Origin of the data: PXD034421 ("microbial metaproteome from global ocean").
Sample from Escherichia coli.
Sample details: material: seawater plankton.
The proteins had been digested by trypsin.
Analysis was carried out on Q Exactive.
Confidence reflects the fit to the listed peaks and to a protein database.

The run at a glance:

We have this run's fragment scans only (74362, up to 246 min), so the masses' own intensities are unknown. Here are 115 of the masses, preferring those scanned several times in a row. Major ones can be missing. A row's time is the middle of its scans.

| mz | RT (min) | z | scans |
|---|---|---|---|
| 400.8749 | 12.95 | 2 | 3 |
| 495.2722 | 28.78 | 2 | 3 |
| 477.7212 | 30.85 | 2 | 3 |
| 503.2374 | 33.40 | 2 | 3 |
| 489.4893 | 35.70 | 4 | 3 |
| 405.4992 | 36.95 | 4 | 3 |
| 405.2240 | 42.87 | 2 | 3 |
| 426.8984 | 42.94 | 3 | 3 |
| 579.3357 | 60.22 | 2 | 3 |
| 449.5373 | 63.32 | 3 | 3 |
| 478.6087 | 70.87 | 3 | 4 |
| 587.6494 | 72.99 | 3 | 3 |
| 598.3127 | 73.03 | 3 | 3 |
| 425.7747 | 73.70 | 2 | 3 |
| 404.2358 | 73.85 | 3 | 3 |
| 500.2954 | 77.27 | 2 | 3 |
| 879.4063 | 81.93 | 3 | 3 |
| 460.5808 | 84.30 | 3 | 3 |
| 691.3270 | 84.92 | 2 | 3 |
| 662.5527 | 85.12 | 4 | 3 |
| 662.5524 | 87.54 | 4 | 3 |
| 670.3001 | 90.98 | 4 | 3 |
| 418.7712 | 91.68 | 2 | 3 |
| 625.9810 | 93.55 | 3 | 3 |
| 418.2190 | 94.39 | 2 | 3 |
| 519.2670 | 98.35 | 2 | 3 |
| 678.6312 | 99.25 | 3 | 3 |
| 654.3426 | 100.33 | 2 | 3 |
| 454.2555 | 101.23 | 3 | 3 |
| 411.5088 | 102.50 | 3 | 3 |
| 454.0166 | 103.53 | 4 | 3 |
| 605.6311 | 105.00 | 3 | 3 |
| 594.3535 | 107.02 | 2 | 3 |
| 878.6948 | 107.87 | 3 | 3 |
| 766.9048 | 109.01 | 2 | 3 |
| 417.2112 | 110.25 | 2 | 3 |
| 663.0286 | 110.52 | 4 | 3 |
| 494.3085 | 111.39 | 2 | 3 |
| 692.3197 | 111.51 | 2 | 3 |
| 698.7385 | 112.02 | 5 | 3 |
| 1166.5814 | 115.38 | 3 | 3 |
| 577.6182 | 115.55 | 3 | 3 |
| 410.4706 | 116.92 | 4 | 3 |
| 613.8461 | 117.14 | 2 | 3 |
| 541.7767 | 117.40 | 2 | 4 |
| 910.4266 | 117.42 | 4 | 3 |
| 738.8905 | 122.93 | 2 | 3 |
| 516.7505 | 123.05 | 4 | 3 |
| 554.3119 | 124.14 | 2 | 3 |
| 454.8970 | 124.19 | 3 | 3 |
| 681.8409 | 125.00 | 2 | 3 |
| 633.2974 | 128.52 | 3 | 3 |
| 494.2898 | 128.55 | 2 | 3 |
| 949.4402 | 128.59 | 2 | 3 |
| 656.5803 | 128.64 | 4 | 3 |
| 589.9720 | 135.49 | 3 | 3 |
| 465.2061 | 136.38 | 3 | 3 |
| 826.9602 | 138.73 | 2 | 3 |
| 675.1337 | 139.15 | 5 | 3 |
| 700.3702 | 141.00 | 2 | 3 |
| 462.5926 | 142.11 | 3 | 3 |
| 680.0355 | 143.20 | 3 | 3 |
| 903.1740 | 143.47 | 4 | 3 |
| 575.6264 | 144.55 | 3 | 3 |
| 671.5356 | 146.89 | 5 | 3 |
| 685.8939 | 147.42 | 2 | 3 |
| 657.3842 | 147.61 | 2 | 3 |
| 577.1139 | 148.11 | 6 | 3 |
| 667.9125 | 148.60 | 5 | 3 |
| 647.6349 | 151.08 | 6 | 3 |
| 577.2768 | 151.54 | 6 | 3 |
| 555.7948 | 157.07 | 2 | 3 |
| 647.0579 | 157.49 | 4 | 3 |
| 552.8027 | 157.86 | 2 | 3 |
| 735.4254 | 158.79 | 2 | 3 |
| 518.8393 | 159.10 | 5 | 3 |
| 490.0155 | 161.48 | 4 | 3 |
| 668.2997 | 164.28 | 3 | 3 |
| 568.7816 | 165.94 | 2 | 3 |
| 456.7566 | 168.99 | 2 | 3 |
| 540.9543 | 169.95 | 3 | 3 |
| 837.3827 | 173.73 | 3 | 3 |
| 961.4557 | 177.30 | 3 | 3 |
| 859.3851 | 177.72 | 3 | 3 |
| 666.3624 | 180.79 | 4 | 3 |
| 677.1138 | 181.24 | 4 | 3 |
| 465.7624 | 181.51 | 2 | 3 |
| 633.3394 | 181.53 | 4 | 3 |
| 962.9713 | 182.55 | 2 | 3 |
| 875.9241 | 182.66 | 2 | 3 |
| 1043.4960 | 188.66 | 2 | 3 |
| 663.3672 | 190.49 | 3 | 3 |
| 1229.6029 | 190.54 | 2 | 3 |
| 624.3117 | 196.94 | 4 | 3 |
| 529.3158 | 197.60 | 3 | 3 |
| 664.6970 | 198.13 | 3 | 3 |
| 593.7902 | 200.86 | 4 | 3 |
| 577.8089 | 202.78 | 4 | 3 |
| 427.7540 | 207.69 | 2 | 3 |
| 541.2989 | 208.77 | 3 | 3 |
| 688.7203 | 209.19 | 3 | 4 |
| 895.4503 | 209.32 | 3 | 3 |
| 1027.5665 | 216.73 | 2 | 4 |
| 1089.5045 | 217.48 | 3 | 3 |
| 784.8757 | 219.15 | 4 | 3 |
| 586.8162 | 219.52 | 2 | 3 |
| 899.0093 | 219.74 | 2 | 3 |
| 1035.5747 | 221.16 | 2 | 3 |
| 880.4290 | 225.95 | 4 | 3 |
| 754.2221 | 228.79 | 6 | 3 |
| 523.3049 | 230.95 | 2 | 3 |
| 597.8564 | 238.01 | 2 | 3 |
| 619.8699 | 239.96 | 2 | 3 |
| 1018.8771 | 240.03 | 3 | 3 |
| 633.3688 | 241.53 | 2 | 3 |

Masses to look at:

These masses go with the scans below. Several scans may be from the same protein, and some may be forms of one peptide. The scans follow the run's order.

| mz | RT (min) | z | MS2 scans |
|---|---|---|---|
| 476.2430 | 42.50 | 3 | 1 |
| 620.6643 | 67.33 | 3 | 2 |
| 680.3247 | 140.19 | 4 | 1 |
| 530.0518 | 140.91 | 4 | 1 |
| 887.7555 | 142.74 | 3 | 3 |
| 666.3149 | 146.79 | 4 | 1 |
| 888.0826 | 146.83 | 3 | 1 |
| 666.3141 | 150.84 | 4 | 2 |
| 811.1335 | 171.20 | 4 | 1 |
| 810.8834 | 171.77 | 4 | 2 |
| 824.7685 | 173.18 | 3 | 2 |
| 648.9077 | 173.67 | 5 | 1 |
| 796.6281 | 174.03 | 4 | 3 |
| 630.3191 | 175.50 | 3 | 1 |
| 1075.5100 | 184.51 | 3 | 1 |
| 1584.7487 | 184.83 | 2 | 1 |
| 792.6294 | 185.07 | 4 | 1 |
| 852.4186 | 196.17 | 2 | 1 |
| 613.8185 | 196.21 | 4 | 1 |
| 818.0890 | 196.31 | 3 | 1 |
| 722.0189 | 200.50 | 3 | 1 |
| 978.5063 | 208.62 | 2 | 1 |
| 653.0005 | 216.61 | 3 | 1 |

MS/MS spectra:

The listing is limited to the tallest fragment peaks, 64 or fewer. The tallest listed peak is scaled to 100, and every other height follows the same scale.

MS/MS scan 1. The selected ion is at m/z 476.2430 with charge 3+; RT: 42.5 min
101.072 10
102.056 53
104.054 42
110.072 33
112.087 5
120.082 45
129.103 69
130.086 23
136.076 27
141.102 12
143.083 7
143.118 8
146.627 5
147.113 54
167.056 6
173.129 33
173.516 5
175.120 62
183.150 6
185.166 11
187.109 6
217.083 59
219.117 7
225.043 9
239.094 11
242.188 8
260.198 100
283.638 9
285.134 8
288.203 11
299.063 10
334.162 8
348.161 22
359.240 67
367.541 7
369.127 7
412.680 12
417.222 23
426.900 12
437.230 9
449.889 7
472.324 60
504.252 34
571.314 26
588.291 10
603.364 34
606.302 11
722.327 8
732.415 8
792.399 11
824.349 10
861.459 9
Top hit: KNH[+57.0215]EEEMLALR 0.55 / K[+57.0215]NHEEEMLALR 0.10 / none of these 0.35
Positional isomers that this scan does not fully resolve.
Peak assignments, taking the likeliest candidate:
101.072 10 ?
102.056 53 immonium E
104.054 42 immonium M
110.072 33 immonium H
112.087 5 immonium R-NH3
120.082 45 ?
129.103 69 ?
130.086 23 ?
136.076 27 ?
141.102 12 ?
143.083 7 ?
143.118 8 ?
146.627 5 ?
147.113 54 ?
167.056 6 ?
173.129 33 ?
173.516 5 ?
175.120 62 y1
183.150 6 ?
185.166 11 ?
187.109 6 ?
217.083 59 ?
219.117 7 b3²⁺
225.043 9 ?
239.094 11 ?
242.188 8 ?
260.198 100 ?
283.638 9 b4²⁺
285.134 8 ?
288.203 11 y2
299.063 10 ?
334.162 8 ?
348.161 22 b5²⁺
359.240 67 y3
367.541 7 ?
369.127 7 ?
412.680 12 b6²⁺
417.222 23 ?
426.900 12 ?
437.230 9 b3
449.889 7 ?
472.324 60 y4
504.252 34 ?
571.314 26 ?
588.291 10 ?
603.364 34 y5
606.302 11 ?
722.327 8 ?
732.415 8 y6
792.399 11 ?
824.349 10 b6
861.459 9 y7

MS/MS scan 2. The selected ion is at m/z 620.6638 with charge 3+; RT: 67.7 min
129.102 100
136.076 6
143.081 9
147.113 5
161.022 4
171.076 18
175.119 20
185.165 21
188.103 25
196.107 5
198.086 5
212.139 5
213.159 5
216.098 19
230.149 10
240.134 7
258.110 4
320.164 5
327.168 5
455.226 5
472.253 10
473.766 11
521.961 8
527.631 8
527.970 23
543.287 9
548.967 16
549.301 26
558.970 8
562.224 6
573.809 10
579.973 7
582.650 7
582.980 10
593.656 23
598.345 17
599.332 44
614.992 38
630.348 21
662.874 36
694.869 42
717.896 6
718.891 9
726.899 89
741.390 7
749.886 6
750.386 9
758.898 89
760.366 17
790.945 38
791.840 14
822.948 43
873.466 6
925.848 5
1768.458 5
Top hit: NTKQEIAEINRM[+15.9949]IQR 0.99
Peak assignments:
129.102 100 ?
136.076 6 ?
143.081 9 ?
147.113 5 ?
161.022 4 ?
171.076 18 ?
175.119 20 y1
185.165 21 ?
188.103 25 a2
196.107 5 ?
198.086 5 b2-H2O
212.139 5 ?
213.159 5 ?
216.098 19 b2
230.149 10 ?
240.134 7 ?
258.110 4 ?
320.164 5 ?
327.168 5 b3-NH3
455.226 5 b4-NH3
472.253 10 b4
473.766 11 y7²⁺
521.961 8 ?
527.631 8 ?
527.970 23 ?
543.287 9 ?
548.967 16 y13³⁺
549.301 26 y13³⁺ isotope
558.970 8 ?
562.224 6 ?
573.809 10 y9²⁺
579.973 7 ?
582.650 7 y14³⁺
582.980 10 y14³⁺ isotope
593.656 23 ?
598.345 17 y10-CH4SO²⁺
599.332 44 prec-CH4SO³⁺
614.992 38 prec-NH3³⁺
630.348 21 y10²⁺
662.874 36 y11-CH4SO²⁺
694.869 42 y11²⁺
717.896 6 ?
718.891 9 ?
726.899 89 y12-CH4SO²⁺
741.390 7 ?
749.886 6 y12-H2O²⁺
750.386 9 y12-NH3²⁺
758.898 89 y12²⁺
760.366 17 ?
790.945 38 y13-CH4SO²⁺
791.840 14 ?
822.948 43 y13²⁺
873.466 6 y14²⁺
925.848 5 ?
1768.458 5 ?

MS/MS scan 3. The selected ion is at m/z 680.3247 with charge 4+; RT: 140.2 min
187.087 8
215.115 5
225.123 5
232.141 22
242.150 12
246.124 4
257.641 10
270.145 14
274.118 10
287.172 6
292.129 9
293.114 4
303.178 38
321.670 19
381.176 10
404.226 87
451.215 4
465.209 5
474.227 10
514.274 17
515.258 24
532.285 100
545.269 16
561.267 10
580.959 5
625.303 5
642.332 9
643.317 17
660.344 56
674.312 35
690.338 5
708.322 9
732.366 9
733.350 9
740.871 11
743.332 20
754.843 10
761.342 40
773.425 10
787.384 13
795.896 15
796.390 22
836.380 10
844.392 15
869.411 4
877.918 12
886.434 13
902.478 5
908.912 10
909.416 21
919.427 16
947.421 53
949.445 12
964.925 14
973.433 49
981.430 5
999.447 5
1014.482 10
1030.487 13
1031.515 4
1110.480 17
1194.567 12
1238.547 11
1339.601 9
Top hit: SRTEAESWYQTK[+57.0215]YEELQQTAGR 0.90
Peak assignments:
187.087 8 ?
215.115 5 y2-NH3
225.123 5 ?
232.141 22 y2
242.150 12 int LQ
246.124 4 int SW-CO
257.641 10 y5-H2O²⁺
270.145 14 ?
274.118 10 int SW
287.172 6 int TK[+57.0215]
292.129 9 int YQ
293.114 4 int YE
303.178 38 y3
321.670 19 y6-H2O²⁺
381.176 10 b7²⁺
404.226 87 y4
451.215 4 ?
465.209 5 b8-H2O²⁺
474.227 10 b4
514.274 17 y5-H2O
515.258 24 y5-NH3
532.285 100 y5
545.269 16 b5
561.267 10 ?
580.959 5 ?
625.303 5 ?
642.332 9 y6-H2O
643.317 17 y6-NH3
660.344 56 y6
674.312 35 b6
690.338 5 ?
708.322 9 ?
732.366 9 y12-NH3²⁺
733.350 9 a7
740.871 11 y12²⁺
743.332 20 b7-H2O
754.843 10 ?
761.342 40 b7
773.425 10 y7
787.384 13 ?
795.896 15 y13-H2O²⁺
796.390 22 y13-NH3²⁺
836.380 10 ?
844.392 15 b13²⁺
869.411 4 ?
877.918 12 y14-NH3²⁺
886.434 13 y14²⁺
902.478 5 y8
908.912 10 b14²⁺
909.416 21 b14²⁺ isotope
919.427 16 a8
947.421 53 b8
949.445 12 ?
964.925 14 b15-NH3²⁺
973.433 49 b15²⁺
981.430 5 ?
999.447 5 ?
1014.482 10 y9-NH3
1030.487 13 ?
1031.515 4 y9
1110.480 17 b9
1194.567 12 y10
1238.547 11 b10
1339.601 9 b11

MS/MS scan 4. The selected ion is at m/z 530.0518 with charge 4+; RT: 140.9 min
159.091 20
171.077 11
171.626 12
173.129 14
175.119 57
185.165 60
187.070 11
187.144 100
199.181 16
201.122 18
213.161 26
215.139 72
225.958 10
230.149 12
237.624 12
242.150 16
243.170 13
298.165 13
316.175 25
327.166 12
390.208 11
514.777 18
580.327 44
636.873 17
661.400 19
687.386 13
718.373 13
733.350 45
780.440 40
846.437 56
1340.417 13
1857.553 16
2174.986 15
Top hit: VLDTKWTLLQEQGTKTVR selected as M+1 0.90
Peak assignments:
159.091 20 immonium W
171.077 11 ?
171.626 12 ?
173.129 14 ?
175.119 57 y1
185.165 60 a2
187.070 11 ?
187.144 100 ?
199.181 16 ?
201.122 18 ?
213.161 26 b2
215.139 72 ?
225.958 10 ?
230.149 12 ?
237.624 12 ?
242.150 16 ?
243.170 13 ?
298.165 13 ?
316.175 25 ?
327.166 12 ?
390.208 11 ?
514.777 18 y9-H2O²⁺
580.327 44 y10²⁺
636.873 17 y11²⁺
661.400 19 y6
687.386 13 y12²⁺
718.373 13 ?
733.350 45 ?
780.440 40 y13²⁺
846.437 56 ?
1340.417 13 ?
1857.553 16 ?
2174.986 15 ?

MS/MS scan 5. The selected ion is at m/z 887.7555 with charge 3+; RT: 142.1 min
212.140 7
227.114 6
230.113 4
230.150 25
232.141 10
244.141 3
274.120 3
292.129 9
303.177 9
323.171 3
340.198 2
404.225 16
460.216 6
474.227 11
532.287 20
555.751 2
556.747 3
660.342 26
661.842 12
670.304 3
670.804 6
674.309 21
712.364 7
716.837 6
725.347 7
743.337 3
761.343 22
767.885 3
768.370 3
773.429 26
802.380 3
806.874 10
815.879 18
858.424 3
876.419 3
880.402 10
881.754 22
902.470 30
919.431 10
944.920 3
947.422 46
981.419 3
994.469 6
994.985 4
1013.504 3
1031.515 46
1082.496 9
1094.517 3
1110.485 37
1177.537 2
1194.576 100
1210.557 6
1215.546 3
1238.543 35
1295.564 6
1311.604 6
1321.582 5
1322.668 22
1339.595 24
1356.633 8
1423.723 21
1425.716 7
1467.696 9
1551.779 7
Against scan 3, this peptide measures about 57.03 Da lighter. Shared peaks include scan 3's y3, y4, y5, y6, y7, y8, y9 and y10. Moved by the same mass, divided by the ion's charge: scan 3's b13²⁺ to 815.879, b14²⁺ to 880.402, b15²⁺ to 944.920, y12²⁺ to 712.364.
Top hit: SRTEAESWYQTKYEELQQTAGR 0.99
Peak assignments:
212.140 7 int TK-H2O
227.114 6 b2-NH3
230.113 4 int QT
230.150 25 int TK
232.141 10 y2
244.141 3 b2
274.120 3 int SW
292.129 9 int YQ
303.177 9 y3
323.171 3 ?
340.198 2 ?
404.225 16 y4
460.216 6 ?
474.227 11 b4
532.287 20 y5
555.751 2 b9²⁺
556.747 3 ?
660.342 26 y6
661.842 12 y11²⁺
670.304 3 b11²⁺
670.804 6 ?
674.309 21 b6
712.364 7 y12²⁺
716.837 6 ?
725.347 7 b12-H2O²⁺
743.337 3 b7-H2O
761.343 22 b7
767.885 3 y13-NH3²⁺
768.370 3 ?
773.429 26 y7
802.380 3 ?
806.874 10 b13-H2O²⁺
815.879 18 b13²⁺
858.424 3 ?
876.419 3 ?
880.402 10 b14²⁺
881.754 22 prec-H2O³⁺
902.470 30 y8
919.431 10 a8
944.920 3 b15²⁺
947.422 46 b8
981.419 3 ?
994.469 6 y16²⁺
994.985 4 ?
1013.504 3 y9-H2O
1031.515 46 y9
1082.496 9 a9
1094.517 3 y18²⁺
1110.485 37 b9
1177.537 2 y10-NH3
1194.576 100 y10
1210.557 6 a10
1215.546 3 ?
1238.543 35 b10
1295.564 6 ?
1311.604 6 a11
1321.582 5 b11-H2O
1322.668 22 y11
1339.595 24 b11
1356.633 8 ?
1423.723 21 y12
1425.716 7 ?
1467.696 9 b12
1551.779 7 y13

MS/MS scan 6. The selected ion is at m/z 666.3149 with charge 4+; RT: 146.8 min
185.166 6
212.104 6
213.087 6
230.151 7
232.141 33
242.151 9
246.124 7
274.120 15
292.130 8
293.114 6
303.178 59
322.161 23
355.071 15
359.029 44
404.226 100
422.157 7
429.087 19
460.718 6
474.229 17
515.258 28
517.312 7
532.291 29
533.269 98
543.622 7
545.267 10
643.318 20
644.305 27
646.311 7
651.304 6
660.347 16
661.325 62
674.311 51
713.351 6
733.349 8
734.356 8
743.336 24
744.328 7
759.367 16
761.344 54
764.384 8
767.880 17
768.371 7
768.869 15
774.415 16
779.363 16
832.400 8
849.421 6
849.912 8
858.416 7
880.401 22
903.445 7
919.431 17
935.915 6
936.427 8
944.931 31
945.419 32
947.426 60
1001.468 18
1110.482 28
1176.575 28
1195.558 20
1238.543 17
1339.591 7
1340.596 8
Relative to scan 5, the neutral mass is about 0.99 Da heavier. Recurring here: scan 5's b9, b10, b11, b14²⁺, b15²⁺, y2, y3 and y4. Shifted by that mass: scan 5's y5 to 533.269, y6 to 661.325, y7 to 774.415, y8 to 903.445, y10 to 1195.558.
Top hit: SRTEAESWYQTKYEELQQ[+0.9840]TAGR 0.90 / SRTEAESWYQTKYEELQ[+0.9840]QTAGR 0.05
Positional isomers that this scan does not fully resolve.
Peak assignments, taking the likeliest candidate:
185.166 6 ?
212.104 6 ?
213.087 6 ?
230.151 7 int TK
232.141 33 y2
242.151 9 int LQ
246.124 7 int SW-CO
274.120 15 int SW
292.130 8 int YQ
293.114 6 int YE
303.178 59 y3
322.161 23 y6-H2O²⁺
355.071 15 ?
359.029 44 ?
404.226 100 y4
422.157 7 int YEE
429.087 19 ?
460.718 6 ?
474.229 17 b4
515.258 28 y5-H2O
517.312 7 ?
532.291 29 ?
533.269 98 y5
543.622 7 ?
545.267 10 b5
643.318 20 y6-H2O
644.305 27 y6-NH3
646.311 7 ?
651.304 6 ?
660.347 16 ?
661.325 62 y6
674.311 51 b6
713.351 6 ?
733.349 8 a7
734.356 8 b12²⁺
743.336 24 b7-H2O
744.328 7 ?
759.367 16 ?
761.344 54 b7
764.384 8 ?
767.880 17 y13-H2O²⁺
768.371 7 y13-NH3²⁺
768.869 15 ?
774.415 16 y7
779.363 16 ?
832.400 8 ?
849.421 6 y14-H2O²⁺
849.912 8 y14-NH3²⁺
858.416 7 y14²⁺
880.401 22 b14²⁺
903.445 7 y8
919.431 17 a8
935.915 6 b15-H2O²⁺
936.427 8 ?
944.931 31 b15²⁺
945.419 32 ?
947.426 60 b8
1001.468 18 b16²⁺
1110.482 28 b9
1176.575 28 ?
1195.558 20 y10
1238.543 17 b10
1339.591 7 b11
1340.596 8 b11 isotope

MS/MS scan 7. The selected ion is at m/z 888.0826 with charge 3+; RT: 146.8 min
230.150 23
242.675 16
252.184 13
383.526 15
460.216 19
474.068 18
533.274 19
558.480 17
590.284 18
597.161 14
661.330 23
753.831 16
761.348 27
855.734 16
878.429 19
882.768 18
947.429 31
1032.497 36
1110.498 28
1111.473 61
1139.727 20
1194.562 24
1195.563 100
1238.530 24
Same neutral mass as scan 6, at another charge and at about the same time. The peaks in common include that scan's b7, b8, b9, b10, y5, y6 and y10.
Top hit: SRTEAESWYQTKYEELQQ[+0.9840]TAGR 0.75 / SRTEAESWYQTKYEELQ[+0.9840]QTAGR 0.10 / none of these 0.15
Positional isomers that this scan does not fully resolve.
Peak assignments, taking the likeliest candidate:
230.150 23 int TK
242.675 16 ?
252.184 13 ?
383.526 15 ?
460.216 19 ?
474.068 18 ?
533.274 19 y5
558.480 17 ?
590.284 18 ?
597.161 14 ?
661.330 23 y6
753.831 16 ?
761.348 27 b7
855.734 16 ?
878.429 19 ?
882.768 18 ?
947.429 31 b8
1032.497 36 y9
1110.498 28 b9
1111.473 61 ?
1139.727 20 ?
1194.562 24 ?
1195.563 100 y10
1238.530 24 b10

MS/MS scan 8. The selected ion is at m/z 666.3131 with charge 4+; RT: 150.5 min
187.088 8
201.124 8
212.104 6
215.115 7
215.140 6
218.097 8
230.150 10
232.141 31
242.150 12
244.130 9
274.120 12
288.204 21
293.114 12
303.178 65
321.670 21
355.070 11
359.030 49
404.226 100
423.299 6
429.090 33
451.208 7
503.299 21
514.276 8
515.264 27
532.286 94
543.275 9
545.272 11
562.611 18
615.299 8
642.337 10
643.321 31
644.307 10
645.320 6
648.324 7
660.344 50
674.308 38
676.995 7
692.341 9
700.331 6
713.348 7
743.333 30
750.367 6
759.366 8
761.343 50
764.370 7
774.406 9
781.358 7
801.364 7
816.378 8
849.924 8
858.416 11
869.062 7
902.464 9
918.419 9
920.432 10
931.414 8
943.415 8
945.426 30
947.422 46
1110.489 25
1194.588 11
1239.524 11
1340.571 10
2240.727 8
The same precursor as scan 6, but 4 min later. A modification may sit on another residue here, which would move the fragments between the two sites. Recurring here: scan 6's b6, b7, b8, b9, y2, y3, y4 and y14²⁺.
Top hit: SRTEAESWYQ[+0.9840]TKYEELQQTAGR 0.98
Peak assignments:
187.088 8 ?
201.124 8 ?
212.104 6 ?
215.115 7 y2-NH3
215.140 6 ?
218.097 8 ?
230.150 10 int TK
232.141 31 y2
242.150 12 int LQ
244.130 9 ?
274.120 12 int SW
288.204 21 ?
293.114 12 int YQ[+0.9840]
303.178 65 y3
321.670 21 y6-H2O²⁺
355.070 11 ?
359.030 49 ?
404.226 100 y4
423.299 6 ?
429.090 33 ?
451.208 7 ?
503.299 21 ?
514.276 8 y5-H2O
515.264 27 y5-NH3
532.286 94 y5
543.275 9 ?
545.272 11 b5
562.611 18 ?
615.299 8 ?
642.337 10 y6-H2O
643.321 31 y6-NH3
644.307 10 ?
645.320 6 ?
648.324 7 ?
660.344 50 y6
674.308 38 b6
676.995 7 ?
692.341 9 ?
700.331 6 ?
713.348 7 ?
743.333 30 b7-H2O
750.367 6 ?
759.366 8 ?
761.343 50 b7
764.370 7 ?
774.406 9 ?
781.358 7 ?
801.364 7 ?
816.378 8 b13²⁺
849.924 8 ?
858.416 11 y14²⁺
869.062 7 ?
902.464 9 y8
918.419 9 ?
920.432 10 ?
931.414 8 ?
943.415 8 ?
945.426 30 b15²⁺
947.422 46 b8
1110.489 25 b9
1194.588 11 y10
1239.524 11 b10
1340.571 10 b11
2240.727 8 ?

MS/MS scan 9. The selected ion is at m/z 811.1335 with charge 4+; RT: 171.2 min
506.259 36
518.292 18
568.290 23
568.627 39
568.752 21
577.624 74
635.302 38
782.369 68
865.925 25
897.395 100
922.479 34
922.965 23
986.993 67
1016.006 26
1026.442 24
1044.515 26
Top hit: M[+15.9949]RLEK[+58.0055]EIETYHNLLEGGQEDFESSGAGK 0.30 / none of these 0.70
Peak assignments:
506.259 36 y6
518.292 18 ?
568.290 23 ?
568.627 39 ?
568.752 21 y11-H2O²⁺
577.624 74 ?
635.302 38 y7
782.369 68 y8
865.925 25 ?
897.395 100 y9
922.479 34 ?
922.965 23 b14²⁺
986.993 67 ?
1016.006 26 b16²⁺
1026.442 24 y10
1044.515 26 b17²⁺

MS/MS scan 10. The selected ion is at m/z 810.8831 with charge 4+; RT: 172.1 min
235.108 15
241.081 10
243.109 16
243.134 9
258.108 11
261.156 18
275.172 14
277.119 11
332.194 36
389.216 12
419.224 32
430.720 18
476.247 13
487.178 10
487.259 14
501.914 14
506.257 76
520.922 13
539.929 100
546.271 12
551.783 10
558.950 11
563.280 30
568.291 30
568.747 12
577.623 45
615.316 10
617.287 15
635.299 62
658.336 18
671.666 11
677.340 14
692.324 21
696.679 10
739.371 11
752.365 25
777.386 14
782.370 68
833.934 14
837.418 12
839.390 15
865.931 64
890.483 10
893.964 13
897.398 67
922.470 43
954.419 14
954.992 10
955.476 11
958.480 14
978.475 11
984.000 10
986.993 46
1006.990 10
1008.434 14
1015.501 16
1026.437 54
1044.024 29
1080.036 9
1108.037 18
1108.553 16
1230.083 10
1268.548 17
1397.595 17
Top hit: M[+15.9949]RLEK[+57.0215]EIETYHNLLEGGQEDFESSGAGK 0.60 / M[+15.9949]RLEKE[+57.0215]IETYHNLLEGGQEDFESSGAGK 0.10 / none of these 0.30
Positional isomers that this scan does not fully resolve.
Peak assignments, taking the likeliest candidate:
235.108 15 ?
241.081 10 ?
243.109 16 int GGQ
243.134 9 int LE
258.108 11 int QE
261.156 18 ?
275.172 14 y3
277.119 11 int FE
332.194 36 y4
389.216 12 ?
419.224 32 y5
430.720 18 b6²⁺
476.247 13 ?
487.178 10 ?
487.259 14 b7²⁺
501.914 14 b11³⁺
506.257 76 y6
520.922 13 ?
539.929 100 b12³⁺
546.271 12 b4
551.783 10 b8²⁺
558.950 11 ?
563.280 30 ?
568.291 30 ?
568.747 12 y11-H2O²⁺
577.623 45 b13³⁺
615.316 10 b14³⁺
617.287 15 y7-H2O
635.299 62 y7
658.336 18 b15³⁺
671.666 11 ?
677.340 14 b16³⁺
692.324 21 ?
696.679 10 ?
739.371 11 ?
752.365 25 b11²⁺
777.386 14 ?
782.370 68 y8
833.934 14 ?
837.418 12 ?
839.390 15 ?
865.931 64 b13²⁺
890.483 10 ?
893.964 13 ?
897.398 67 y9
922.470 43 b14²⁺
954.419 14 ?
954.992 10 ?
955.476 11 ?
958.480 14 ?
978.475 11 b15-NH3²⁺
984.000 10 ?
986.993 46 b15²⁺
1006.990 10 b16-NH3²⁺
1008.434 14 y10-H2O
1015.501 16 b16²⁺
1026.437 54 y10
1044.024 29 b17²⁺
1080.036 9 ?
1108.037 18 b18²⁺
1108.553 16 ?
1230.083 10 b20²⁺
1268.548 17 y13
1397.595 17 y14

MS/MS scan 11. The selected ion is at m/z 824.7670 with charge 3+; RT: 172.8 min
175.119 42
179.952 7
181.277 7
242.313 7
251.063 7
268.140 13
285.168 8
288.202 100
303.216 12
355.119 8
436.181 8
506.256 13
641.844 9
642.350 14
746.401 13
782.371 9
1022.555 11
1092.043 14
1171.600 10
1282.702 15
Top hit: QRPAEIKDYSPYFKTIEDLR selected as M+3 0.60 / none of these 0.40
Peak assignments:
175.119 42 y1
179.952 7 ?
181.277 7 ?
242.313 7 ?
251.063 7 ?
268.140 13 b2-NH3
285.168 8 b2
288.202 100 y2
303.216 12 ?
355.119 8 ?
436.181 8 ?
506.256 13 ?
641.844 9 ?
642.350 14 ?
746.401 13 y6
782.371 9 ?
1022.555 11 ?
1092.043 14 ?
1171.600 10 ?
1282.702 15 ?

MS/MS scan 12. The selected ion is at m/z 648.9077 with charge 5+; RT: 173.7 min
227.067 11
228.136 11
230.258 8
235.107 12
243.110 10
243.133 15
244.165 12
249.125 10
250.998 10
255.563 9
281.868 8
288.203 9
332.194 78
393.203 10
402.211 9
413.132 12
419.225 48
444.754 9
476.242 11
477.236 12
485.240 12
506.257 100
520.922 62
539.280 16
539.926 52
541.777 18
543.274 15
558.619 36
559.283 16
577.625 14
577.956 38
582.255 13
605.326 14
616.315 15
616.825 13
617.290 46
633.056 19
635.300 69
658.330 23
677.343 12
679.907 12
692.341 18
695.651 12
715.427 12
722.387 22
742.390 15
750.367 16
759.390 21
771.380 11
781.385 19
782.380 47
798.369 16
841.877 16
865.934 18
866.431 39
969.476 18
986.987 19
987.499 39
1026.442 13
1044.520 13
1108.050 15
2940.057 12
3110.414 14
Top hit: M[+15.9949]RLEKEIETYH[+57.0215]NLLEGGQEDFESSGAGK 0.10 / M[+15.9949]RLEK[+57.0215]EIETYHNLLEGGQEDFESSGAGK 0.10 / M[+15.9949]RLEKEIE[+57.0215]TYHNLLEGGQEDFESSGAGK 0.10 / none of these 0.70
Positional isomers that this scan does not fully resolve.
Peak assignments, taking the likeliest candidate:
227.067 11 ?
228.136 11 int NL
230.258 8 ?
235.107 12 ?
243.110 10 int GGQ
243.133 15 int LE
244.165 12 ?
249.125 10 ?
250.998 10 ?
255.563 9 ?
281.868 8 ?
288.203 9 ?
332.194 78 y4
393.203 10 b6-H2O²⁺
402.211 9 b6²⁺
413.132 12 ?
419.225 48 y5
444.754 9 ?
476.242 11 ?
477.236 12 ?
485.240 12 ?
506.257 100 y6
520.922 62 ?
539.280 16 ?
539.926 52 b12³⁺
541.777 18 ?
543.274 15 ?
558.619 36 ?
559.283 16 ?
577.625 14 b13³⁺
577.956 38 ?
582.255 13 ?
605.326 14 ?
616.315 15 ?
616.825 13 ?
617.290 46 y7-H2O
633.056 19 ?
635.300 69 y7
658.330 23 b15³⁺
677.343 12 b16³⁺
679.907 12 ?
692.341 18 ?
695.651 12 ?
715.427 12 ?
722.387 22 ?
742.390 15 ?
750.367 16 ?
759.390 21 ?
771.380 11 ?
781.385 19 ?
782.380 47 y8
798.369 16 ?
841.877 16 ?
865.934 18 b13²⁺
866.431 39 ?
969.476 18 ?
986.987 19 b15²⁺
987.499 39 ?
1026.442 13 y10
1044.520 13 ?
1108.050 15 b18²⁺
2940.057 12 ?
3110.414 14 ?

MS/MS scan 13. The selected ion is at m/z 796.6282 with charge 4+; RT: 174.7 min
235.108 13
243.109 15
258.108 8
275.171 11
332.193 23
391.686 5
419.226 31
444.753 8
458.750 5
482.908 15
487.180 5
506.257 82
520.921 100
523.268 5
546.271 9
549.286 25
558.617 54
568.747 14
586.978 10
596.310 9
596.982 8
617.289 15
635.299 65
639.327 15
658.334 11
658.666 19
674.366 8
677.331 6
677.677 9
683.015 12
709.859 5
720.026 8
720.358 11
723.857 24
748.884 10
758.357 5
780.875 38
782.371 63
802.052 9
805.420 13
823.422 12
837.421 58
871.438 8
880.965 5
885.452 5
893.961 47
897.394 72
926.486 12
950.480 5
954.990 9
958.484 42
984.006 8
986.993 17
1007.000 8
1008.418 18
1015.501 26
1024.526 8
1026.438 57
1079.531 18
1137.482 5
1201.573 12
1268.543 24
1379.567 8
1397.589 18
Top hit: M[+15.9949]RLEKEIETYHNLLEGGQEDFESSGAGK 0.99
Peak assignments:
235.108 13 ?
243.109 15 int GGQ
258.108 8 int QE
275.171 11 y3
332.193 23 y4
391.686 5 y8²⁺
419.226 31 y5
444.753 8 ?
458.750 5 b7²⁺
482.908 15 b11³⁺
487.180 5 ?
506.257 82 y6
520.921 100 b12³⁺
523.268 5 b8²⁺
546.271 9 b4
549.286 25 ?
558.617 54 b13³⁺
568.747 14 y11-H2O²⁺
586.978 10 ?
596.310 9 b14³⁺
596.982 8 ?
617.289 15 y7-H2O
635.299 65 y7
639.327 15 b15³⁺
658.334 11 b16³⁺
658.666 19 b16³⁺ isotope
674.366 8 b5
677.331 6 ?
677.677 9 ?
683.015 12 ?
709.859 5 ?
720.026 8 b18³⁺
720.358 11 b18³⁺ isotope
723.857 24 b11²⁺
748.884 10 ?
758.357 5 ?
780.875 38 b12²⁺
782.371 63 y8
802.052 9 ?
805.420 13 ?
823.422 12 ?
837.421 58 b13²⁺
871.438 8 ?
880.965 5 ?
885.452 5 b14-NH3²⁺
893.961 47 b14²⁺
897.394 72 y9
926.486 12 ?
950.480 5 ?
954.990 9 ?
958.484 42 b15²⁺
984.006 8 ?
986.993 17 b16²⁺
1007.000 8 b17-NH3²⁺
1008.418 18 ?
1015.501 26 b17²⁺
1024.526 8 ?
1026.438 57 y10
1079.531 18 b18²⁺
1137.482 5 ?
1201.573 12 b20²⁺
1268.543 24 y13
1379.567 8 y14-H2O
1397.589 18 y14

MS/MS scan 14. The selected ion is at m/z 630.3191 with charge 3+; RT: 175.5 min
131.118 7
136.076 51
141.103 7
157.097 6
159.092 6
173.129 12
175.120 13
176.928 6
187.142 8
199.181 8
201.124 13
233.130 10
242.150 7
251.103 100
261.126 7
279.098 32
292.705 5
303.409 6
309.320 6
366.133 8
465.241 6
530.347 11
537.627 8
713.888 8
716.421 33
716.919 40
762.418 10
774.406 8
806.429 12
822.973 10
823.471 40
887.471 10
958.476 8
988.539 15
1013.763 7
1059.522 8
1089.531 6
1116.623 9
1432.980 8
Top hit: DYSPYFKTIEDLRNK 0.99
Peak assignments:
131.118 7 ?
136.076 51 immonium Y
141.103 7 ?
157.097 6 ?
159.092 6 ?
173.129 12 ?
175.120 13 ?
176.928 6 ?
187.142 8 ?
199.181 8 ?
201.124 13 ?
233.130 10 int PY-CO
242.150 7 ?
251.103 100 a2
261.126 7 int PY
279.098 32 b2
292.705 5 ?
303.409 6 ?
309.320 6 ?
366.133 8 b3
465.241 6 ?
530.347 11 y4
537.627 8 y13³⁺
713.888 8 y11²⁺
716.421 33 ?
716.919 40 ?
762.418 10 y12²⁺
774.406 8 y6
806.429 12 ?
822.973 10 ?
823.471 40 ?
887.471 10 y14²⁺
958.476 8 ?
988.539 15 y8
1013.763 7 ?
1059.522 8 ?
1089.531 6 ?
1116.623 9 y9
1432.980 8 ?

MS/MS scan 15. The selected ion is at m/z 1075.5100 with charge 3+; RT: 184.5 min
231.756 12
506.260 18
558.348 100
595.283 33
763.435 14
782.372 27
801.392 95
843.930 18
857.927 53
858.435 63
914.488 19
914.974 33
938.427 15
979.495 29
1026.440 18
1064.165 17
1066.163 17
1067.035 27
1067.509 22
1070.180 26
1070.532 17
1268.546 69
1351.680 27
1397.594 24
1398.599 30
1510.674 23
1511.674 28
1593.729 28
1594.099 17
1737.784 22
Top hit: no confident match

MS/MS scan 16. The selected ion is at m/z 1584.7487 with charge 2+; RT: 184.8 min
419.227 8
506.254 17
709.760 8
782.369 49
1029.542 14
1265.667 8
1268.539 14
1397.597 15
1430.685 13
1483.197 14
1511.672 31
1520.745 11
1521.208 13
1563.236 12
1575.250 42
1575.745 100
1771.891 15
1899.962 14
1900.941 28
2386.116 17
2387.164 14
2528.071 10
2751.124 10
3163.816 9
Top hit: MRLEKEIETYHNLLEGGQEDFESSGAGK selected as M+1 0.65 / MRLEKEIETYHN[+0.9840]LLEGGQEDFESSGAGK 0.25
Either deamidation, or the instrument picked a heavier isotope.
Peak assignments, taking the likeliest candidate:
419.227 8 y5
506.254 17 y6
709.760 8 ?
782.369 49 y8
1029.542 14 b8
1265.667 8 ?
1268.539 14 y13
1397.597 15 y14
1430.685 13 b11
1483.197 14 ?
1511.672 31 ?
1520.745 11 ?
1521.208 13 ?
1563.236 12 ?
1575.250 42 prec-H2O²⁺
1575.745 100 prec-NH3²⁺
1771.891 15 ?
1899.962 14 b15
1900.941 28 ?
2386.116 17 b20
2387.164 14 ?
2528.071 10 ?
2751.124 10 ?
3163.816 9 ?

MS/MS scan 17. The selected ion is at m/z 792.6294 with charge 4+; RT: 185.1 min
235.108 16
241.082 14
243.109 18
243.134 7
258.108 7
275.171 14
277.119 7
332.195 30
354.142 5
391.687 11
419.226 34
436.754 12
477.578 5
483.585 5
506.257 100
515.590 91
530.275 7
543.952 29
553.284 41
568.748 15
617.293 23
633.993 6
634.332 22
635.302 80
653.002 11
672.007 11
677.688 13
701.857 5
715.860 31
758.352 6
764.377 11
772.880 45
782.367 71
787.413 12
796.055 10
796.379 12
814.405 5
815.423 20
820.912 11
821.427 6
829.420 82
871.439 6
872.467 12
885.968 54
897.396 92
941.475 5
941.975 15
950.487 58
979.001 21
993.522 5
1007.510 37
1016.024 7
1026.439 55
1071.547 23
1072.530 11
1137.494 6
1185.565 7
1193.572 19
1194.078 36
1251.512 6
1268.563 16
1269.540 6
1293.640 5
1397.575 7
Relative to scan 13, this peptide measures about 16.00 Da lighter. Recurring here: scan 13's y5, y6, y7, y8, y8²⁺, y9, y10 and y14. Moved by the same mass, divided by the ion's charge: scan 13's b4 to 530.275, b11²⁺ to 715.860, b11³⁺ to 477.578, b12²⁺ to 772.880, b12³⁺ to 515.590.
Top hit: MRLEKEIETYHNLLEGGQEDFESSGAGK 0.99
Peak assignments:
235.108 16 ?
241.082 14 ?
243.109 18 int GGQ
243.134 7 int LE
258.108 7 int QE
275.171 14 y3
277.119 7 int FE
332.195 30 y4
354.142 5 ?
391.687 11 y8²⁺
419.226 34 y5
436.754 12 ?
477.578 5 b11³⁺
483.585 5 ?
506.257 100 y6
515.590 91 b12³⁺
530.275 7 b4
543.952 29 ?
553.284 41 b13³⁺
568.748 15 y11-H2O²⁺
617.293 23 y7-H2O
633.993 6 b15³⁺
634.332 22 ?
635.302 80 y7
653.002 11 b16³⁺
672.007 11 b17³⁺
677.688 13 ?
701.857 5 ?
715.860 31 b11²⁺
758.352 6 ?
764.377 11 b12-NH3²⁺
772.880 45 b12²⁺
782.367 71 y8
787.413 12 b6
796.055 10 b20³⁺
796.379 12 ?
814.405 5 ?
815.423 20 ?
820.912 11 b13-NH3²⁺
821.427 6 ?
829.420 82 b13²⁺
871.439 6 ?
872.467 12 ?
885.968 54 b14²⁺
897.396 92 y9
941.475 5 b15-H2O²⁺
941.975 15 b15-NH3²⁺
950.487 58 b15²⁺
979.001 21 b16²⁺
993.522 5 ?
1007.510 37 b17²⁺
1016.024 7 ?
1026.439 55 y10
1071.547 23 b18²⁺
1072.530 11 ?
1137.494 6 ?
1185.565 7 ?
1193.572 19 b20²⁺
1194.078 36 b20²⁺ isotope
1251.512 6 y13-NH3
1268.563 16 ?
1269.540 6 ?
1293.640 5 b10
1397.575 7 y14

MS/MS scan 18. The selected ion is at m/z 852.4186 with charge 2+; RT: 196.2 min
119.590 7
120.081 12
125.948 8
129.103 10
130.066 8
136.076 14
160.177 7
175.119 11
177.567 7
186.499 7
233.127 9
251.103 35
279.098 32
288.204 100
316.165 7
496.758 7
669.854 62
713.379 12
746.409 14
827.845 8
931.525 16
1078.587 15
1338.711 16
Compared with scan 14, the neutral mass is about 185.11 Da lighter. The peaks in common include that scan's b2. Moved by the same mass, divided by the ion's charge: that scan's y9 to 931.525 (y7 here), y12²⁺ to 669.854 (y10²⁺ here).
Top hit: DYSPYFK[+57.0215]TIEDLR 0.75 / none of these 0.25
Peak assignments:
119.590 7 ?
120.081 12 immonium F
125.948 8 ?
129.103 10 ?
130.066 8 ?
136.076 14 immonium Y
160.177 7 ?
175.119 11 y1
177.567 7 ?
186.499 7 ?
233.127 9 ?
251.103 35 a2
279.098 32 b2
288.204 100 y2
316.165 7 ?
496.758 7 ?
669.854 62 y10²⁺
713.379 12 y11²⁺
746.409 14 y6
827.845 8 ?
931.525 16 y7
1078.587 15 y8
1338.711 16 y10

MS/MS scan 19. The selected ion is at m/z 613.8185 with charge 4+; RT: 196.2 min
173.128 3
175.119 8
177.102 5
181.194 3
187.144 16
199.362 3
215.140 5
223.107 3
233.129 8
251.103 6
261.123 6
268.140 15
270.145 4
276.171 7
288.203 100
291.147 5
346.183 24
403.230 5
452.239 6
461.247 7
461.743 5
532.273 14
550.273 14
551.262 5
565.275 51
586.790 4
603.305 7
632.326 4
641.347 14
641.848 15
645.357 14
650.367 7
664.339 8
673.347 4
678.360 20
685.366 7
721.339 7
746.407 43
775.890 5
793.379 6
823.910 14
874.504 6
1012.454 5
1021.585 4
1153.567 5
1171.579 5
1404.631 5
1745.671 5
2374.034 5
Top hit: [-17.0265]-QRPAEIKDYSPYFKTIEDLR 0.99
Peak assignments:
173.128 3 ?
175.119 8 y1
177.102 5 ?
181.194 3 ?
187.144 16 int TI-CO
199.362 3 ?
215.140 5 int TI
223.107 3 int YS-CO
233.129 8 int PY-CO
251.103 6 int YS
261.123 6 int PY
268.140 15 b2
270.145 4 ?
276.171 7 int FK
288.203 100 y2
291.147 5 ?
346.183 24 ?
403.230 5 y3
452.239 6 b8-H2O²⁺
461.247 7 b8²⁺
461.743 5 ?
532.273 14 y4
550.273 14 ?
551.262 5 ?
565.275 51 b5
586.790 4 ?
603.305 7 b15³⁺
632.326 4 ?
641.347 14 y10²⁺
641.848 15 y10²⁺ isotope
645.357 14 y5
650.367 7 a6
664.339 8 ?
673.347 4 ?
678.360 20 b6
685.366 7 ?
721.339 7 ?
746.407 43 y6
775.890 5 ?
793.379 6 ?
823.910 14 y13²⁺
874.504 6 y7
1012.454 5 ?
1021.585 4 y8
1153.567 5 b10-H2O
1171.579 5 b10
1404.631 5 ?
1745.671 5 ?
2374.034 5 ?

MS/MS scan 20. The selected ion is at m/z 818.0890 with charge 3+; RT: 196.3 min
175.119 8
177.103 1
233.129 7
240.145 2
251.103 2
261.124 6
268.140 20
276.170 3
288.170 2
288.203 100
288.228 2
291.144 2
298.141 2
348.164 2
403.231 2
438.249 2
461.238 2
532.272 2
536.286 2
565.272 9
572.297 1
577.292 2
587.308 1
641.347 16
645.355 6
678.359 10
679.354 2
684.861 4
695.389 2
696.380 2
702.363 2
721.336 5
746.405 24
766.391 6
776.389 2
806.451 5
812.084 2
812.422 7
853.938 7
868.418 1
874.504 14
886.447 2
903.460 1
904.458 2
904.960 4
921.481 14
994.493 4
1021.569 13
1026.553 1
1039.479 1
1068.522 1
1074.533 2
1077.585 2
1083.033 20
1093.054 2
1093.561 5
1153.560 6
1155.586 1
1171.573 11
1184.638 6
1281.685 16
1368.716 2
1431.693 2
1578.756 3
Same neutral mass as scan 19, in a different charge state and at about the same time. The peaks in common include scan 19's y2, y3, y4, y5, y6, y7, y8 and y10²⁺.
Top hit: [-17.0265]-QRPAEIKDYSPYFKTIEDLR 0.99
Peak assignments:
175.119 8 y1
177.103 1 ?
233.129 7 int PY-CO
240.145 2 a2
251.103 2 int YS
261.124 6 int PY
268.140 20 b2
276.170 3 int FK
288.170 2 ?
288.203 100 y2
288.228 2 ?
291.144 2 ?
298.141 2 int PAE
348.164 2 b3-NH3
403.231 2 y3
438.249 2 ?
461.238 2 b8²⁺
532.272 2 y4
536.286 2 int PYFK
565.272 9 b5
572.297 1 ?
577.292 2 b10-H2O²⁺
587.308 1 ?
641.347 16 y10²⁺
645.355 6 y5
678.359 10 b6
679.354 2 ?
684.861 4 y11²⁺
695.389 2 ?
696.380 2 ?
702.363 2 ?
721.336 5 ?
746.405 24 y6
766.391 6 y12²⁺
776.389 2 ?
806.451 5 b7
812.084 2 prec-H2O³⁺
812.422 7 prec-NH3³⁺
853.938 7 b14²⁺
868.418 1 ?
874.504 14 y7
886.447 2 ?
903.460 1 b8-H2O
904.458 2 b15²⁺
904.960 4 b15²⁺ isotope
921.481 14 b8
994.493 4 ?
1021.569 13 y8
1026.553 1 ?
1039.479 1 ?
1068.522 1 ?
1074.533 2 ?
1077.585 2 ?
1083.033 20 b18²⁺
1093.054 2 y18²⁺
1093.561 5 y18²⁺ isotope
1153.560 6 b10-H2O
1155.586 1 ?
1171.573 11 b10
1184.638 6 y9
1281.685 16 y10
1368.716 2 y11
1431.693 2 b12
1578.756 3 b13

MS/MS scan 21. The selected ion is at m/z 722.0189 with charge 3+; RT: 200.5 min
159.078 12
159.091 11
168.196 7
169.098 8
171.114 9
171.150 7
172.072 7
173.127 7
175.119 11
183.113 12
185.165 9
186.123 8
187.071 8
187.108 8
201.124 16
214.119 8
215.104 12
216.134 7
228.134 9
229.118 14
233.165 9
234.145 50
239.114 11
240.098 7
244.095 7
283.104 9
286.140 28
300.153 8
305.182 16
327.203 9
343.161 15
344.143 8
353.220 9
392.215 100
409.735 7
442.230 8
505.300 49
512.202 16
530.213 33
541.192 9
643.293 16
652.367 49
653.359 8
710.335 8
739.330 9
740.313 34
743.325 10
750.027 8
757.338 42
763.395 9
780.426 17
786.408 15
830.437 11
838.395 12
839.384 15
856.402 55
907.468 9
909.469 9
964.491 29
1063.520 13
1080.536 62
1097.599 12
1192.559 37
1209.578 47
Top hit: LGEDN[+0.9840]INVVEGNEQFISASK 0.95
From: Serine protease 1 (PRSS1, P00760, Bos taurus), a common contaminant
Peak assignments:
159.078 12 int SA
159.091 11 ?
168.196 7 ?
169.098 8 ?
171.114 9 b2
171.150 7 ?
172.072 7 int GN
173.127 7 int IS-CO
175.119 11 ?
183.113 12 int IS-H2O
185.165 9 ?
186.123 8 int NV-CO
187.071 8 int GE
187.108 8 ?
201.124 16 int IS
214.119 8 int NV
215.104 12 ?
216.134 7 y2-H2O
228.134 9 int IN
229.118 14 int N[+0.9840]I
233.165 9 ?
234.145 50 y2
239.114 11 ?
240.098 7 ?
244.095 7 int NE
283.104 9 ?
286.140 28 int VEG
300.153 8 b3
305.182 16 y3
327.203 9 int INV
343.161 15 int N[+0.9840]IN
344.143 8 int DN[+0.9840]I
353.220 9 ?
392.215 100 y4
409.735 7 ?
442.230 8 int N[+0.9840]INV
505.300 49 y5
512.202 16 b5-H2O
530.213 33 b5
541.192 9 ?
643.293 16 b6
652.367 49 y6
653.359 8 ?
710.335 8 ?
739.330 9 b7-H2O
740.313 34 b7-NH3
743.325 10 ?
750.027 8 ?
757.338 42 b7
763.395 9 y7-NH3
780.426 17 y7
786.408 15 ?
830.437 11 ?
838.395 12 b8-H2O
839.384 15 b8-NH3
856.402 55 b8
907.468 9 ?
909.469 9 y8
964.491 29 ?
1063.520 13 ?
1080.536 62 y10
1097.599 12 ?
1192.559 37 y11-NH3
1209.578 47 y11

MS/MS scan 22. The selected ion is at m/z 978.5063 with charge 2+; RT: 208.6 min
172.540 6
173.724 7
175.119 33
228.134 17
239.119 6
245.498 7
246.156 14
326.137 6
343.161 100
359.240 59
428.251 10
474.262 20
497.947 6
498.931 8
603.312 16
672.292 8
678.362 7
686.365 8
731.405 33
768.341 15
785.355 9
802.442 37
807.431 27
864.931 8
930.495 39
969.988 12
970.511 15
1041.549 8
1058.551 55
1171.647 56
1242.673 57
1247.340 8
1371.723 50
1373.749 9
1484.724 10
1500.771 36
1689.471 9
Top hit: LNDLEEALQQAKEDLAR 0.99
Peak assignments:
172.540 6 ?
173.724 7 ?
175.119 33 y1
228.134 17 b2
239.119 6 ?
245.498 7 ?
246.156 14 y2
326.137 6 b3-NH3
343.161 100 b3
359.240 59 y3
428.251 10 ?
474.262 20 y4
497.947 6 ?
498.931 8 ?
603.312 16 y5
672.292 8 ?
678.362 7 ?
686.365 8 y12²⁺
731.405 33 y6
768.341 15 b7-NH3
785.355 9 b7
802.442 37 y7
807.431 27 y14²⁺
864.931 8 y15²⁺
930.495 39 y8
969.988 12 prec-NH3²⁺
970.511 15 ?
1041.549 8 y9-NH3
1058.551 55 y9
1171.647 56 y10
1242.673 57 y11
1247.340 8 ?
1371.723 50 y12
1373.749 9 ?
1484.724 10 ?
1500.771 36 y13
1689.471 9 ?

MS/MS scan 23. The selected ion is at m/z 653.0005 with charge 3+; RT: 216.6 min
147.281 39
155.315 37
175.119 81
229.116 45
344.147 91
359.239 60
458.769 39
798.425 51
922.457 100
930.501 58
Relative to scan 22, this peptide measures about 0.98 Da heavier. Shared peaks include that scan's y1, y3 and y8. Shifted by that mass: that scan's b2 to 229.116, b3 to 344.147.
Top hit: LN[+0.9840]DLEEALQQAKEDLAR 0.90
Peak assignments:
147.281 39 ?
155.315 37 ?
175.119 81 y1
229.116 45 b2
344.147 91 b3
359.239 60 y3
458.769 39 ?
798.425 51 y14-H2O²⁺
922.457 100 y16²⁺
930.501 58 y8

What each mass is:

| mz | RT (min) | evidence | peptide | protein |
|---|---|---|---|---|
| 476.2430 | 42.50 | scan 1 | KNH[+57.0215]EEEMLALR (uncertain) | - |
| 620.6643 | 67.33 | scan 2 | NTKQEIAEINRM[+15.9949]IQR | - |
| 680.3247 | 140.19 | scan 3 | SRTEAESWYQTK[+57.0215]YEELQQTAGR | - |
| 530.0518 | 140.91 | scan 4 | VLDTKWTLLQEQGTKTVR selected as M+1 | - |
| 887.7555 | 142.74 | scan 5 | SRTEAESWYQTKYEELQQTAGR | - |
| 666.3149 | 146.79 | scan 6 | SRTEAESWYQTKYEELQQ[+0.9840]TAGR (site uncertain) | - |
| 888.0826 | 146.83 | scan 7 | SRTEAESWYQTKYEELQQ[+0.9840]TAGR (site uncertain) | - |
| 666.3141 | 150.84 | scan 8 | SRTEAESWYQ[+0.9840]TKYEELQQTAGR | - |
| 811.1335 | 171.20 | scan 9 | M[+15.9949]RLEK[+58.0055]EIETYHNLLEGGQEDFESSGAGK (only a guess) | - |
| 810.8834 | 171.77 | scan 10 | M[+15.9949]RLEK[+57.0215]EIETYHNLLEGGQEDFESSGAGK (uncertain) | - |
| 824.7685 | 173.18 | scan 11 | QRPAEIKDYSPYFKTIEDLR selected as M+3 (uncertain) | - |
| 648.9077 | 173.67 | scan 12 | M[+15.9949]RLEKEIETYH[+57.0215]NLLEGGQEDFESSGAGK (only a guess) | - |
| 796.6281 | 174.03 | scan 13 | M[+15.9949]RLEKEIETYHNLLEGGQEDFESSGAGK | - |
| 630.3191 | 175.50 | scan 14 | DYSPYFKTIEDLRNK | - |
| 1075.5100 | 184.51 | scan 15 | not assigned | - |
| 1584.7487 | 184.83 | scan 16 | MRLEKEIETYHNLLEGGQEDFESSGAGK selected as M+1 (uncertain) | - |
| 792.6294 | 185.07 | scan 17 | MRLEKEIETYHNLLEGGQEDFESSGAGK | - |
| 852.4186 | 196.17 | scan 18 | DYSPYFK[+57.0215]TIEDLR (uncertain) | - |
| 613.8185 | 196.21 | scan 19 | [-17.0265]-QRPAEIKDYSPYFKTIEDLR | - |
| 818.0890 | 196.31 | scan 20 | [-17.0265]-QRPAEIKDYSPYFKTIEDLR | - |
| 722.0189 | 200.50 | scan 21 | LGEDN[+0.9840]INVVEGNEQFISASK | PRSS1 of Bos taurus, a contaminant |
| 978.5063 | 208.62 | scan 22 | LNDLEEALQQAKEDLAR | - |
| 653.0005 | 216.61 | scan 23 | LN[+0.9840]DLEEALQQAKEDLAR | - |